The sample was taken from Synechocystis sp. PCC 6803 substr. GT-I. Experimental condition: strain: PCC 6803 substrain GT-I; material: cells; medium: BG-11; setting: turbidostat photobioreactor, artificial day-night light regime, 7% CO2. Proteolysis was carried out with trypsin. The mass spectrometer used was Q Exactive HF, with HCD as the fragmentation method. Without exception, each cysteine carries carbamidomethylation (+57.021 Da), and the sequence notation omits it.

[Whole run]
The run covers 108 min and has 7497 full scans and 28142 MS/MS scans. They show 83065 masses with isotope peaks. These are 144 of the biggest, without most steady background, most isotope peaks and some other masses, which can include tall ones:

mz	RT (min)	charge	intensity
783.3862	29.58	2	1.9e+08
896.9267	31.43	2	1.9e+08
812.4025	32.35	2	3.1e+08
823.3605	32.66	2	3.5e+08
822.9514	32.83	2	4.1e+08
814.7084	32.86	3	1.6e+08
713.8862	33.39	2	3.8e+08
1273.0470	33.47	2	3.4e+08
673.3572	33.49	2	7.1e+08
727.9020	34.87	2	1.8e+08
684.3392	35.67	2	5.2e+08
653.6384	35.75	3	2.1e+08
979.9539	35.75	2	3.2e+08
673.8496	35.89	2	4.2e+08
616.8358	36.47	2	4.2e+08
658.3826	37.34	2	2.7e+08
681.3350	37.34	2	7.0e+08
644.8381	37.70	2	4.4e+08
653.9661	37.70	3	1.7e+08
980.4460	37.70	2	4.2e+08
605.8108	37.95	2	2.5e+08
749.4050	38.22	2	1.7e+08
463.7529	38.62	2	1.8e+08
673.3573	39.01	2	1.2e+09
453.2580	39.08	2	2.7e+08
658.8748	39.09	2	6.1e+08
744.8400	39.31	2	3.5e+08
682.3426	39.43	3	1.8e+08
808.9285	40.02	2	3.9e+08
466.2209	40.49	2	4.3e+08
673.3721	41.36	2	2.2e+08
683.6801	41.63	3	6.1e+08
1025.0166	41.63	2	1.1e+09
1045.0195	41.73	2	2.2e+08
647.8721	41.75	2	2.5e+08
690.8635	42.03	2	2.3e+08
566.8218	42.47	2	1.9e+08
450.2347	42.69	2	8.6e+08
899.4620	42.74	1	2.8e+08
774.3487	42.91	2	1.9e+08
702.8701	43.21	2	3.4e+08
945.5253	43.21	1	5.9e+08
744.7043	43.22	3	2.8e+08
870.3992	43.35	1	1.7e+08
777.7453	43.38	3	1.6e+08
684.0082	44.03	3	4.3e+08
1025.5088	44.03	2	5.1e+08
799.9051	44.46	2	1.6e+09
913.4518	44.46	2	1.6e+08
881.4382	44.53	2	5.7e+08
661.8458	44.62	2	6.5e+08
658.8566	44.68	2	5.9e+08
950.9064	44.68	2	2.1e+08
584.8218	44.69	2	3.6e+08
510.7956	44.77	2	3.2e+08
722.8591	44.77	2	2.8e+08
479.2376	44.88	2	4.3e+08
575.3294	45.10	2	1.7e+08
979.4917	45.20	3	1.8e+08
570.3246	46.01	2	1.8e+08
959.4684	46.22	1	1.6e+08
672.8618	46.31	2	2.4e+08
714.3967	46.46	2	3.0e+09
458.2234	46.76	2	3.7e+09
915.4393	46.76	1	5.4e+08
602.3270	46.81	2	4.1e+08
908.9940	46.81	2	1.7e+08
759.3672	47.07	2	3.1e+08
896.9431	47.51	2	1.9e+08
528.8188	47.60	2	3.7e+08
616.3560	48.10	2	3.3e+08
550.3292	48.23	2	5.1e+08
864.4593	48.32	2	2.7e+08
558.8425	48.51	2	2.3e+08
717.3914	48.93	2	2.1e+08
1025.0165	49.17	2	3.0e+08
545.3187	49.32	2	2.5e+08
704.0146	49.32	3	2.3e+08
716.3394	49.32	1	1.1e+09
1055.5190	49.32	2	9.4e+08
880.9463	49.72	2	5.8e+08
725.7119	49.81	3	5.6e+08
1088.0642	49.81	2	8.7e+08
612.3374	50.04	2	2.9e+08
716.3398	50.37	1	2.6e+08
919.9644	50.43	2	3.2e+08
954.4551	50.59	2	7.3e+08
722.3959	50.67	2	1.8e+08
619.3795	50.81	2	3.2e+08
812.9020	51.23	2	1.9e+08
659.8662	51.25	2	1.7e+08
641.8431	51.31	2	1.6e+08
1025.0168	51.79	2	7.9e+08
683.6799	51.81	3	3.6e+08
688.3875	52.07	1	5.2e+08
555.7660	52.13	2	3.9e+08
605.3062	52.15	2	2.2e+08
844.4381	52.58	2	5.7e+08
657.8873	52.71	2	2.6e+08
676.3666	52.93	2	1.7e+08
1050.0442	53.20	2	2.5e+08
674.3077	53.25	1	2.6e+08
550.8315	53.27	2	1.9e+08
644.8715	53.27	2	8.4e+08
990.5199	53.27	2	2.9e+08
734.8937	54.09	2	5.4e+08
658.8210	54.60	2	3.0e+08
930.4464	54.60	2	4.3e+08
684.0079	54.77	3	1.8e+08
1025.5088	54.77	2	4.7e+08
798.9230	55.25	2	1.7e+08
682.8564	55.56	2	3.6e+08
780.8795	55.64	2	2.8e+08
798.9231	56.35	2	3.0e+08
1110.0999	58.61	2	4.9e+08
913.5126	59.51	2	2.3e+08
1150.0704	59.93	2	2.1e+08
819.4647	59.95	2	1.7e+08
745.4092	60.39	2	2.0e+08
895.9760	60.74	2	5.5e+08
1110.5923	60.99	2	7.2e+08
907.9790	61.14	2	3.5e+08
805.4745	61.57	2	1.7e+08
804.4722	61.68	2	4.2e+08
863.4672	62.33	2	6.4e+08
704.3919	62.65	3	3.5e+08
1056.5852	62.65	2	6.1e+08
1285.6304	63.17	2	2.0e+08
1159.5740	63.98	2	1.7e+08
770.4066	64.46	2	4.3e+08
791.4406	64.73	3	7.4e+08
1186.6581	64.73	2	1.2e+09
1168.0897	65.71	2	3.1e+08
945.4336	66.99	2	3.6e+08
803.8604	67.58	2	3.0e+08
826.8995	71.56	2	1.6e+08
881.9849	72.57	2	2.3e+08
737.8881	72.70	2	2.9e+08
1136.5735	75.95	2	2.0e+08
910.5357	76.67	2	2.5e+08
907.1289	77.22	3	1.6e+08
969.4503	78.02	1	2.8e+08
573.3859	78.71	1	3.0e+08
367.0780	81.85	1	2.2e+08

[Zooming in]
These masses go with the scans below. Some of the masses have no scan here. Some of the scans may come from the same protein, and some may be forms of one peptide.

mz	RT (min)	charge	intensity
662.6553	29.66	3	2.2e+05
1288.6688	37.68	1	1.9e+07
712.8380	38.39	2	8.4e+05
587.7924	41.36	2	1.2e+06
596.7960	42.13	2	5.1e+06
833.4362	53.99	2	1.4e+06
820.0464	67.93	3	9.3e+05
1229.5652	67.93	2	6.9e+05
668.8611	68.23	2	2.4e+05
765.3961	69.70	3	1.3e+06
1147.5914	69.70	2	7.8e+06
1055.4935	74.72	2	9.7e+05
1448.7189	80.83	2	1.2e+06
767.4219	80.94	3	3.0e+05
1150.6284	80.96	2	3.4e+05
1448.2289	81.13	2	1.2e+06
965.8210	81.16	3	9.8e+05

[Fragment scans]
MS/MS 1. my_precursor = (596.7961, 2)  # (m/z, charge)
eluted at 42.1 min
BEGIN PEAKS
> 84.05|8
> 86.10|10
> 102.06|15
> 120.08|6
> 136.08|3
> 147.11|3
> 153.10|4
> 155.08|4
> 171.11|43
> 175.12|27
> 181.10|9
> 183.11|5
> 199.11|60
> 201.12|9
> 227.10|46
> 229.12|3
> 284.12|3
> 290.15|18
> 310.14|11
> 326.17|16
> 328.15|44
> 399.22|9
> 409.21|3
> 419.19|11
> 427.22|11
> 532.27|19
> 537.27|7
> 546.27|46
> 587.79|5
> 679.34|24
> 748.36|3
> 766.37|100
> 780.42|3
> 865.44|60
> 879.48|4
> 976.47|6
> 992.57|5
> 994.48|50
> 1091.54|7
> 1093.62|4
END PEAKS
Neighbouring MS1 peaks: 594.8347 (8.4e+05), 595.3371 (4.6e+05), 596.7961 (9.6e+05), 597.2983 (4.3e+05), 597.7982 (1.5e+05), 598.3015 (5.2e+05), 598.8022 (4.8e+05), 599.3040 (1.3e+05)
Fragment assignments: 84.05 -> E-18 immonium; 86.10 -> L/I immonium; 102.06 -> E immonium; 120.08 -> F immonium; 171.11 -> a2; 175.12 -> y1; 181.10 -> b2-18; 199.11 -> b2; 201.12 -> internal EV-28; 227.10 -> internal PE; 229.12 -> internal EV; 290.15 -> y2; 310.14 -> b3-18; 326.17 -> internal PEV; 328.15 -> b3; 399.22 -> a4; 409.21 -> b4-18; 419.19 -> y3; 427.22 -> b4; 532.27 -> y4; 537.27 -> y9-18(2+); 546.27 -> y9(2+); 587.79 -> prec-18(2+); 679.34 -> y5; 748.36 -> y6-18; 766.37 -> y6; 865.44 -> y7; 976.47 -> y8-18; 994.48 -> y8; 1091.54 -> y9
Best hit: TPEVSFLEDR
Est. probability: 99%

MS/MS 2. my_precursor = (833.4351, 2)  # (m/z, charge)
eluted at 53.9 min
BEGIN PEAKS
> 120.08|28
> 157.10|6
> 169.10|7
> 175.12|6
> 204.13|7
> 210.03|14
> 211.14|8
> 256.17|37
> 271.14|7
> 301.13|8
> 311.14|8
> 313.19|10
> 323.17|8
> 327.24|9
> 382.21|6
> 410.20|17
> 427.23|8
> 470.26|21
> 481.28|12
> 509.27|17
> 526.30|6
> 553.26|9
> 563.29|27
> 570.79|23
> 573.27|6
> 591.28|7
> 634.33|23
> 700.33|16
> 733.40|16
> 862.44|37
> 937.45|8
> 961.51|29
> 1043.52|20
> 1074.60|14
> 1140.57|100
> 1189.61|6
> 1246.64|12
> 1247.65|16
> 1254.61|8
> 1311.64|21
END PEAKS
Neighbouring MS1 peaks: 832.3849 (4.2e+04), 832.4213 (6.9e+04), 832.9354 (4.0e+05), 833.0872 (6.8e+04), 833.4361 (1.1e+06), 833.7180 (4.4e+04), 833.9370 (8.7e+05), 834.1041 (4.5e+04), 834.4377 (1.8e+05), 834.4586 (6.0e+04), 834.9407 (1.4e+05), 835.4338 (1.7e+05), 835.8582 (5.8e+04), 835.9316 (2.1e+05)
Fragment assignments: 120.08 -> F immonium; 157.10 -> b2; 204.13 -> y2; 256.17 -> b3; 271.14 -> internal VGN; 313.19 -> internal GVVG; 509.27 -> b6-17; 526.30 -> b6; 553.26 -> y5; 570.79 -> y10(2+); 700.33 -> y6; 1043.52 -> y9; 1140.57 -> y10; 1254.61 -> y11; 1311.64 -> y12
Best hit: VGVVGNPPFVFYGEGK
Est. probability: 99%
Looks chimeric with: LGFTGDLVEVAPGYAR, charge 2, m/z 832.94; its peaks: 175.12 -> y1; 563.29 -> y5; 591.28 -> b6; 634.33 -> y6; 733.40 -> y7; 862.44 -> y8; 961.51 -> y9; 1074.60 -> y10; 1246.64 -> y12

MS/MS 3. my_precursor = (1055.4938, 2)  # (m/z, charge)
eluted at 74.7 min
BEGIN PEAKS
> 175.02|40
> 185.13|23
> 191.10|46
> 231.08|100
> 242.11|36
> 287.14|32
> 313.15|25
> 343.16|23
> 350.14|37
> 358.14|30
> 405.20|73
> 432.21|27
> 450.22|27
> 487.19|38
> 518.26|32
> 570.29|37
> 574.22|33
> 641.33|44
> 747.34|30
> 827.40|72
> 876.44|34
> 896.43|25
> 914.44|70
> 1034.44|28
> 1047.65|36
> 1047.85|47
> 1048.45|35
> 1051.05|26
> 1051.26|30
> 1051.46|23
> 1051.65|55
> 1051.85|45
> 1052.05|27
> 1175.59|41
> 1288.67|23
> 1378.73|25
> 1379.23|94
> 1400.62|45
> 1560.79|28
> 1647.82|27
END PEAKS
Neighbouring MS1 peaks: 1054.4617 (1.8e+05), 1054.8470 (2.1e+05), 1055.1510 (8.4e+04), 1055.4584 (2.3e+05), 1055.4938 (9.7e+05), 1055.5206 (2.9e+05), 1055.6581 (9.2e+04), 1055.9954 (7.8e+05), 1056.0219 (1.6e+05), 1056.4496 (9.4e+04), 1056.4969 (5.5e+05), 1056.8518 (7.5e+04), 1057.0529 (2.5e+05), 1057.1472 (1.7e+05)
Fragment assignments: 185.13 -> b2; 191.10 -> y2; 358.14 -> internal PME; 432.21 -> y5-18; 450.22 -> y5; 487.19 -> internal PMEE; 570.29 -> b6; 641.33 -> b7; 747.34 -> internal PMEEFL; 827.40 -> b8; 896.43 -> b9-18; 914.44 -> b9; 1400.62 -> b13
Best hit: ALAGQEAWSPMEEFLTGTTA
Est. probability: 90%

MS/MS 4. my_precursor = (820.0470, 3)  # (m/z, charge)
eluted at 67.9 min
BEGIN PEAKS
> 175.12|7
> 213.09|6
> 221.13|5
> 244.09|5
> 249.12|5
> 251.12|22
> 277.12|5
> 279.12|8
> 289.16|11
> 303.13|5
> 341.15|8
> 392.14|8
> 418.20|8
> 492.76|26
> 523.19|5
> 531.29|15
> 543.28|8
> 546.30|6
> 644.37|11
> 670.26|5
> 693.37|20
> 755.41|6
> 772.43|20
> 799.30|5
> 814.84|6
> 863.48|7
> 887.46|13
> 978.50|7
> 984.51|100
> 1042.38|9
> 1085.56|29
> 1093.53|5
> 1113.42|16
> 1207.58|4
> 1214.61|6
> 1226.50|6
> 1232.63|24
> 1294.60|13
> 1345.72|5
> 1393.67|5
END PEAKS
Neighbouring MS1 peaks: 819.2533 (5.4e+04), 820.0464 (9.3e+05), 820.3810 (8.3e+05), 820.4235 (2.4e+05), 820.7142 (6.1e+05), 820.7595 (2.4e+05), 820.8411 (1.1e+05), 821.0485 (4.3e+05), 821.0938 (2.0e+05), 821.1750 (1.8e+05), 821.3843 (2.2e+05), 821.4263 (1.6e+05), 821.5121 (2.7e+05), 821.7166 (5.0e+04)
Fragment assignments: 175.12 -> y1; 213.09 -> internal PD; 221.13 -> internal FT-28; 244.09 -> internal QD; 249.12 -> internal FT; 251.12 -> a2; 277.12 -> internal FE; 279.12 -> b2; 289.16 -> y2; 341.15 -> internal PDQ; 392.14 -> internal FED; 418.20 -> y3; 492.76 -> y8(2+); 523.19 -> b4; 531.29 -> y4; 543.28 -> y9(2+); 644.37 -> y5; 670.26 -> b5; 755.41 -> y6-17; 772.43 -> y6; 799.30 -> b6; 887.46 -> y7; 984.51 -> y8; 1042.38 -> b8; 1085.56 -> y9; 1113.42 -> b9; 1214.61 -> y10-18; 1226.50 -> b10; 1232.63 -> y10; 1345.72 -> y11
Best hit: MFEDFEQDALFTPDQLLENR
Est. probability: 99%

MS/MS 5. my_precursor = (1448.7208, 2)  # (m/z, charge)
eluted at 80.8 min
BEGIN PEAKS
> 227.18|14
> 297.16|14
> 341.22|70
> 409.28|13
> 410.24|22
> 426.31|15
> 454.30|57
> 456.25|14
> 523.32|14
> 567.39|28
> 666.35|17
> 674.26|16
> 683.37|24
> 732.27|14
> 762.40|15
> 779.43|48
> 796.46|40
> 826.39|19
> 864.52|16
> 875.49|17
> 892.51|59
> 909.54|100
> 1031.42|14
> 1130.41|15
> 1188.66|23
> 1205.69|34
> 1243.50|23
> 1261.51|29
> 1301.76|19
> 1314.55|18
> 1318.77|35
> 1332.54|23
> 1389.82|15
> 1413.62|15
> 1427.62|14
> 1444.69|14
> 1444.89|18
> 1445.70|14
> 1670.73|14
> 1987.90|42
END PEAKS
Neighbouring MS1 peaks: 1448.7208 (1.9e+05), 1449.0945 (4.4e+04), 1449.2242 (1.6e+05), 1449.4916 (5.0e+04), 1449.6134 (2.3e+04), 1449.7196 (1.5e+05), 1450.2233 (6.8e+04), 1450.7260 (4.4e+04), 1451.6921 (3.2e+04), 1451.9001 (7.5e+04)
Fragment assignments: 227.18 -> b2; 297.16 -> internal PQA; 341.22 -> b3; 410.24 -> internal LPQA; 426.31 -> a4; 454.30 -> b4; 456.25 -> internal NLLN[+0.9840]; 567.39 -> b5; 779.43 -> b7-17; 796.46 -> b7; 892.51 -> b8-17; 909.54 -> b8; 1031.42 -> y10-18; 1188.66 -> b11-17; 1205.69 -> b11; 1301.76 -> b12-17; 1318.77 -> b12; 1389.82 -> b13; 1987.90 -> y19
Best hit: ILNLLN[+0.9840]NLPQAIATEDLEDDDSGLALD
Est. probability: 50%
Other possibilities: ILNLLNN[+0.9840]LPQAIATEDLEDDDSGLALD 40%
These differ only in where the modification sits.

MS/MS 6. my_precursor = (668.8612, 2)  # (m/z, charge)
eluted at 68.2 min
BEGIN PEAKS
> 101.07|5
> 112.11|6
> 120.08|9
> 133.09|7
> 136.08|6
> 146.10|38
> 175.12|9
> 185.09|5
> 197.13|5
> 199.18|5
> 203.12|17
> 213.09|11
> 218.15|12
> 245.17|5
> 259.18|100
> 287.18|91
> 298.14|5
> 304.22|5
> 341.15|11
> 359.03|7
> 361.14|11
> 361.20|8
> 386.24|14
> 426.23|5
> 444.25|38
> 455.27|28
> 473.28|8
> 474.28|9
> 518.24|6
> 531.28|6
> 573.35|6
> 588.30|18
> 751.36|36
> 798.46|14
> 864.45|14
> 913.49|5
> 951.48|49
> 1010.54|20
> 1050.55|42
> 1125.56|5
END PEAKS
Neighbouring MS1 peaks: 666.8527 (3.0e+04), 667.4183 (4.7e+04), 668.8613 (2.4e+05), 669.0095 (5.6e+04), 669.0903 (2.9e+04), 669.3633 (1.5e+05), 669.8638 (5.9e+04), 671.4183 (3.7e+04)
Fragment assignments: 112.11 -> a1; 120.08 -> F immonium; 136.08 -> Y immonium; 185.09 -> internal SP; 218.15 -> y2; 259.18 -> a2; 287.18 -> b2; 298.14 -> internal PEA; 386.24 -> b3; 426.23 -> y4-18; 444.25 -> y4; 455.27 -> b4-18; 473.28 -> b4; 531.28 -> y5; 588.30 -> y6; 751.36 -> y7; 864.45 -> y8; 951.48 -> y9; 1050.55 -> y10
Best hit: [+26.0157]-IFVSIYGSPEAK
Est. probability: 85%

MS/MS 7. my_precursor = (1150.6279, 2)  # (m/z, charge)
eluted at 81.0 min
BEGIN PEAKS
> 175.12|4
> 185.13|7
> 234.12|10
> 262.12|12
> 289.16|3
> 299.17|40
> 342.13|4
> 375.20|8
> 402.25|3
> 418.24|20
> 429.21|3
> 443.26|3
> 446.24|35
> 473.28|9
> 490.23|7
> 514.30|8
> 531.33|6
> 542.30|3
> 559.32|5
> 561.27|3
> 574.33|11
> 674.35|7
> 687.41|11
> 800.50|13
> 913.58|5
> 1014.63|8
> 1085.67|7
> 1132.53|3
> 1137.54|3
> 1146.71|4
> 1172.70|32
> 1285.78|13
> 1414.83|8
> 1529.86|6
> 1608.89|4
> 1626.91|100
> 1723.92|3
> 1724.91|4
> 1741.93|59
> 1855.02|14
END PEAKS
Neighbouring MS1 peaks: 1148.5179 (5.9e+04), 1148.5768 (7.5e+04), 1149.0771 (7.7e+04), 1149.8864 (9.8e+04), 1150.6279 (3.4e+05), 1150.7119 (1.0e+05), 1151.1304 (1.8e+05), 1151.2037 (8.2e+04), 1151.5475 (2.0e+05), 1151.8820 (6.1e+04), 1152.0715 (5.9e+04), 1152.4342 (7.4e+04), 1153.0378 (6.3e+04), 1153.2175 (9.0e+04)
Fragment assignments: 175.12 -> y1; 185.13 -> b2; 234.12 -> internal NF-28; 262.12 -> internal NF; 289.16 -> y2; 299.17 -> b3; 342.13 -> internal PDE; 375.20 -> internal LNF; 402.25 -> y3; 418.24 -> a4; 429.21 -> b4-17; 446.24 -> b4; 473.28 -> y4; 490.23 -> internal NFID; 531.33 -> a5; 542.30 -> b5-17; 559.32 -> b5; 574.33 -> y5; 674.35 -> b6; 687.41 -> y6; 800.50 -> y7; 913.58 -> y8; 1014.63 -> y9; 1085.67 -> y10; 1172.70 -> y11; 1285.78 -> y12; 1414.83 -> y13; 1529.86 -> y14; 1608.89 -> y15-18; 1626.91 -> y15; 1723.92 -> y16-18; 1724.91 -> y16-17; 1741.93 -> y16; 1855.02 -> y17
Best hit: ALNFIDPDEISATILLTALNR
Est. probability: 99%

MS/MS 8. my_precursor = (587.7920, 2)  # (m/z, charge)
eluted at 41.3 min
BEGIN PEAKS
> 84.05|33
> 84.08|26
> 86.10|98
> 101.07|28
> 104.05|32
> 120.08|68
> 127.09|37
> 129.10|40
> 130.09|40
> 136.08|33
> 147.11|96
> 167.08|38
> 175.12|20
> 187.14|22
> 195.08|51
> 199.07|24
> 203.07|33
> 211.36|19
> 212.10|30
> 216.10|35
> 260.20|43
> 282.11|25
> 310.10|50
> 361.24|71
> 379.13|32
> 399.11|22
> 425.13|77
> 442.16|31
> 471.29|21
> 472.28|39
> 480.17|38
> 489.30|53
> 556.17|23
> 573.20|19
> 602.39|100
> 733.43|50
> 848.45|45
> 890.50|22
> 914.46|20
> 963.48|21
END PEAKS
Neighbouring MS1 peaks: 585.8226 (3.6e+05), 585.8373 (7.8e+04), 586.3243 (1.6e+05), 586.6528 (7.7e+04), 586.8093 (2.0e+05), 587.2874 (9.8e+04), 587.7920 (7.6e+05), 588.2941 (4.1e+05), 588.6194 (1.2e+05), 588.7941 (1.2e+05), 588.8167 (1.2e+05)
Fragment assignments: 84.05 -> Q-17 immonium; 84.08 -> K-17 immonium; 86.10 -> L/I immonium; 101.07 -> Q immonium; 104.05 -> M immonium; 127.09 -> a1; 129.10 -> y1-18; 130.09 -> y1-17; 147.11 -> y1; 195.08 -> b2-17; 212.10 -> b2; 260.20 -> y2; 310.10 -> b3-17; 361.24 -> y3; 425.13 -> b4-17; 442.16 -> b4; 471.29 -> y4-18; 472.28 -> y4-17; 489.30 -> y4; 556.17 -> b5-17; 573.20 -> b5; 602.39 -> y5; 733.43 -> y6; 848.45 -> y7; 963.48 -> y8
Best hit: [+26.0157]-QGDDMLQTLK
Est. probability: 55%

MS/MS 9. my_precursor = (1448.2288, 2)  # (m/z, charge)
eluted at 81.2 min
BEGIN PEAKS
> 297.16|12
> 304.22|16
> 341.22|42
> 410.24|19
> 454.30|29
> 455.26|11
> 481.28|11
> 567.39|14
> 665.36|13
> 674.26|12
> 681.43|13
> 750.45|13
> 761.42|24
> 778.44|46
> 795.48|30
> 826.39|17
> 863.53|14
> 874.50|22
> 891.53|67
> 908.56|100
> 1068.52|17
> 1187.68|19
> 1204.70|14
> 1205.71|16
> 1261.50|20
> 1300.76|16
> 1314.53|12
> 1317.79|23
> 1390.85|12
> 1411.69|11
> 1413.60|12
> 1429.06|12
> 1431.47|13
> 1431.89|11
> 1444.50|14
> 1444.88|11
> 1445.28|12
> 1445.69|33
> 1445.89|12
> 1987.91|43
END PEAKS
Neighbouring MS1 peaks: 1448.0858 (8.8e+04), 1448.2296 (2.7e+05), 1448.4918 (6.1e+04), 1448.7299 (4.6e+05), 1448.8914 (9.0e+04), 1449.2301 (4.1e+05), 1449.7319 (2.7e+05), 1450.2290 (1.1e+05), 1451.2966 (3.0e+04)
Fragment assignments: 297.16 -> internal PQA; 341.22 -> b3; 410.24 -> internal LPQA; 454.30 -> b4; 455.26 -> internal NLLN; 481.28 -> internal PQAIA; 567.39 -> b5; 681.43 -> b6; 778.44 -> b7-17; 795.48 -> b7; 891.53 -> b8-17; 908.56 -> b8; 1187.68 -> b11-17; 1204.70 -> b11; 1205.71 -> b11 isotope; 1300.76 -> b12-17; 1317.79 -> b12; 1987.91 -> y19
Best hit: ILNLLNNLPQAIATEDLEDDDSGLALD
Est. probability: 90%

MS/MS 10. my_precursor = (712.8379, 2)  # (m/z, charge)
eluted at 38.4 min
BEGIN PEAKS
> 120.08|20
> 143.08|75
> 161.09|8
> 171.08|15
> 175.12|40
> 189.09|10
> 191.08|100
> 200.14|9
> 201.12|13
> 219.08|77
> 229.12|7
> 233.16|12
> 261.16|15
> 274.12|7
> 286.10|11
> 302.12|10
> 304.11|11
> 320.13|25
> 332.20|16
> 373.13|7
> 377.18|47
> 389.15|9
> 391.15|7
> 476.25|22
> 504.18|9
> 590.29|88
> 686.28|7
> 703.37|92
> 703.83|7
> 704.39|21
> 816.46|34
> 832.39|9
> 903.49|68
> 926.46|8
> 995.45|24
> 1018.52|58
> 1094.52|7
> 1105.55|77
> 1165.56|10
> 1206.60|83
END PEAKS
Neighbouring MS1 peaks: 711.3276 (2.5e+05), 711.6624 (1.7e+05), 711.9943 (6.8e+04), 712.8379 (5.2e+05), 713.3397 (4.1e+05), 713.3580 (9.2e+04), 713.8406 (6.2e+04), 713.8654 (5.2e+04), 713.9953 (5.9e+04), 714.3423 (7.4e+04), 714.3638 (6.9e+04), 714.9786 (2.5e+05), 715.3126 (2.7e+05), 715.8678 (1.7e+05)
Fragment assignments: 161.09 -> internal TS-28; 171.08 -> internal TS-18; 175.12 -> y1; 189.09 -> internal TS; 191.08 -> a2; 201.12 -> internal SL; 219.08 -> b2; 286.10 -> internal TSD-18; 302.12 -> b3-18; 304.11 -> internal TSD; 320.13 -> b3; 377.18 -> y3; 389.15 -> b4-18; 391.15 -> internal TSDS; 476.25 -> y4; 504.18 -> b5-18; 590.29 -> y5; 703.37 -> y6; 703.83 -> prec-18(2+); 816.46 -> y7; 903.49 -> y8; 1018.52 -> y9; 1105.55 -> y10; 1206.60 -> y11
Best hit: SMTSDSLINVSDR
Est. probability: 99%

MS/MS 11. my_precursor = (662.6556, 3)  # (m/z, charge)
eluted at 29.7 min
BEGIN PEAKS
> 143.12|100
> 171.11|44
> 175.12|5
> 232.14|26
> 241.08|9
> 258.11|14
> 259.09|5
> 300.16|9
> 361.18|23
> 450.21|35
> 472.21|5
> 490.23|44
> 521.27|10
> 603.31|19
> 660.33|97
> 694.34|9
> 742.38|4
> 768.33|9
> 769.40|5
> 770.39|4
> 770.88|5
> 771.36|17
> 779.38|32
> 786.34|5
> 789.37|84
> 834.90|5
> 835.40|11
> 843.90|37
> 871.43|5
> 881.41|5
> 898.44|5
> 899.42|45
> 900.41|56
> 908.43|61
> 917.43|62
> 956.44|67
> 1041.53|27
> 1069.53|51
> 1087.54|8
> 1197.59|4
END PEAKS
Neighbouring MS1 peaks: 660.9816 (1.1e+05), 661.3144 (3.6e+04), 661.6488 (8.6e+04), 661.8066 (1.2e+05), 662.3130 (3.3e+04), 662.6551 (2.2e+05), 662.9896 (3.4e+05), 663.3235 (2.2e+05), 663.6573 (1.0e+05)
Fragment assignments: 143.12 -> a2; 171.11 -> b2; 175.12 -> y1; 232.14 -> y2; 241.08 -> internal EE-18; 258.11 -> internal QE; 259.09 -> internal EE; 300.16 -> b3; 361.18 -> y3; 450.21 -> b8(2+); 472.21 -> y4-18; 490.23 -> y4; 603.31 -> y5; 660.33 -> y6; 742.38 -> a7; 770.39 -> b7; 770.88 -> y14-17(2+); 771.36 -> y7-18; 779.38 -> y14(2+); 789.37 -> y7; 834.90 -> y15-18(2+); 835.40 -> y15-17(2+); 843.90 -> y15(2+); 871.43 -> a8; 881.41 -> b8-18; 899.42 -> b8; 900.41 -> y8-17; 908.43 -> y16(2+); 917.43 -> y8; 956.44 -> b9; 1041.53 -> a10; 1069.53 -> b10; 1087.54 -> y10; 1197.59 -> b11
Best hit: GLEEGRQEGIQEGLEEGR
Est. probability: 99%

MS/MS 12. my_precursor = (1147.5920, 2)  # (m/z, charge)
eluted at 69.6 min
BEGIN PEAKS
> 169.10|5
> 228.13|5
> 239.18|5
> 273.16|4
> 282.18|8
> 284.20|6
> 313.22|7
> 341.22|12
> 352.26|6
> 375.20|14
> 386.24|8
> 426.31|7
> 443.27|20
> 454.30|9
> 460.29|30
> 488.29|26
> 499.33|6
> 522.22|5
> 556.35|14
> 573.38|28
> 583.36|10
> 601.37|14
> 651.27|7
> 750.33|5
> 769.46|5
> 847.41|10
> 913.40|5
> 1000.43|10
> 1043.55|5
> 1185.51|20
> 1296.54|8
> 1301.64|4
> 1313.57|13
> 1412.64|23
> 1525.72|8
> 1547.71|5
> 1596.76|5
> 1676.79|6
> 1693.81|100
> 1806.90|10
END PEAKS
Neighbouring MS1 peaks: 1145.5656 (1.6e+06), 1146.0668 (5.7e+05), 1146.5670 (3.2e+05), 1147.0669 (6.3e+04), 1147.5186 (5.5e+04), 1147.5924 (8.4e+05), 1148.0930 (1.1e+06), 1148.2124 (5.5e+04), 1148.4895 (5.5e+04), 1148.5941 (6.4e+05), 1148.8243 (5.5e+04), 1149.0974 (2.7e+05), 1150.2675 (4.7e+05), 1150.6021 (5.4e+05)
Fragment assignments: 169.10 -> internal PA; 228.13 -> internal VQ; 282.18 -> internal LPA; 284.20 -> internal LGL; 341.22 -> internal IVQ; 375.20 -> b4; 460.29 -> a5; 488.29 -> b5; 522.22 -> y4; 573.38 -> a6; 583.36 -> b6-18; 601.37 -> b6; 651.27 -> y5; 750.33 -> y6; 769.46 -> b8; 847.41 -> y15(2+); 913.40 -> y7; 1000.43 -> y8; 1185.51 -> y10; 1296.54 -> y11-17; 1313.57 -> y11; 1412.64 -> y12; 1525.72 -> y13; 1596.76 -> y14; 1676.79 -> y15-17; 1693.81 -> y15; 1806.90 -> y16
Best hit: FGLGLLPAIVQGQSYVEEMDK
Est. probability: 99%

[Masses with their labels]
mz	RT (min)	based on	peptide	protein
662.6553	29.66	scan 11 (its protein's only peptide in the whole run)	GLEEGRQEGIQEGLEEGR	Sll1542 protein (P74675) (rests on one peptide)
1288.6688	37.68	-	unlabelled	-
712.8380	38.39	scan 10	SMTSDSLINVSDR	Slr0650 protein (Q55730)
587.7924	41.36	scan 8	[+26.0157]-QGDDMLQTLK (uncertain)	tig, if the peptide is right
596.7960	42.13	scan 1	TPEVSFLEDR	rbfA
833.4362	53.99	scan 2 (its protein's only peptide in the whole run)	VGVVGNPPFVFYGEGK	Slr1257 protein (P73797) (rests on one peptide)
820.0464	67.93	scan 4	MFEDFEQDALFTPDQLLENR	Slr0650 protein (Q55730)
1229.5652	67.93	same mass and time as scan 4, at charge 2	MFEDFEQDALFTPDQLLENR	Slr0650 protein (Q55730)
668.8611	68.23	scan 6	[+26.0157]-IFVSIYGSPEAK	rbfA
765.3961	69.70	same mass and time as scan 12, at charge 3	FGLGLLPAIVQGQSYVEEMDK	pds
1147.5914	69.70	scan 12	FGLGLLPAIVQGQSYVEEMDK	pds
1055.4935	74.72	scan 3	ALAGQEAWSPMEEFLTGTTA	rplJ
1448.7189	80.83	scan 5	ILNLLN[+0.9840]NLPQAIATEDLEDDDSGLALD (site uncertain)	rbfA
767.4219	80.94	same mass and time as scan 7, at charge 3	ALNFIDPDEISATILLTALNR	pds
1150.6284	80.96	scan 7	ALNFIDPDEISATILLTALNR	pds
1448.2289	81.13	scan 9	ILNLLNNLPQAIATEDLEDDDSGLALD	rbfA
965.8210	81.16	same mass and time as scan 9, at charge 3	ILNLLNNLPQAIATEDLEDDDSGLALD	rbfA

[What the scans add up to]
- Scans 1, 5, 6 and 9: 3 peptides of Ribosome-binding factor A (rbfA, Q55625). These scans cover residues 52-63, 90-99 and 107-133 of its 133 residues.
- Scans 4 and 10: 2 peptides of Slr0650 protein (slr0650, Q55730). These scans cover residues 1-20 and 153-165 of its 201 residues.
- Scans 7 and 12: 2 peptides of Phytoene dehydrogenase (pds, P29273). These scans cover residues 128-148 and 175-195 of its 472 residues.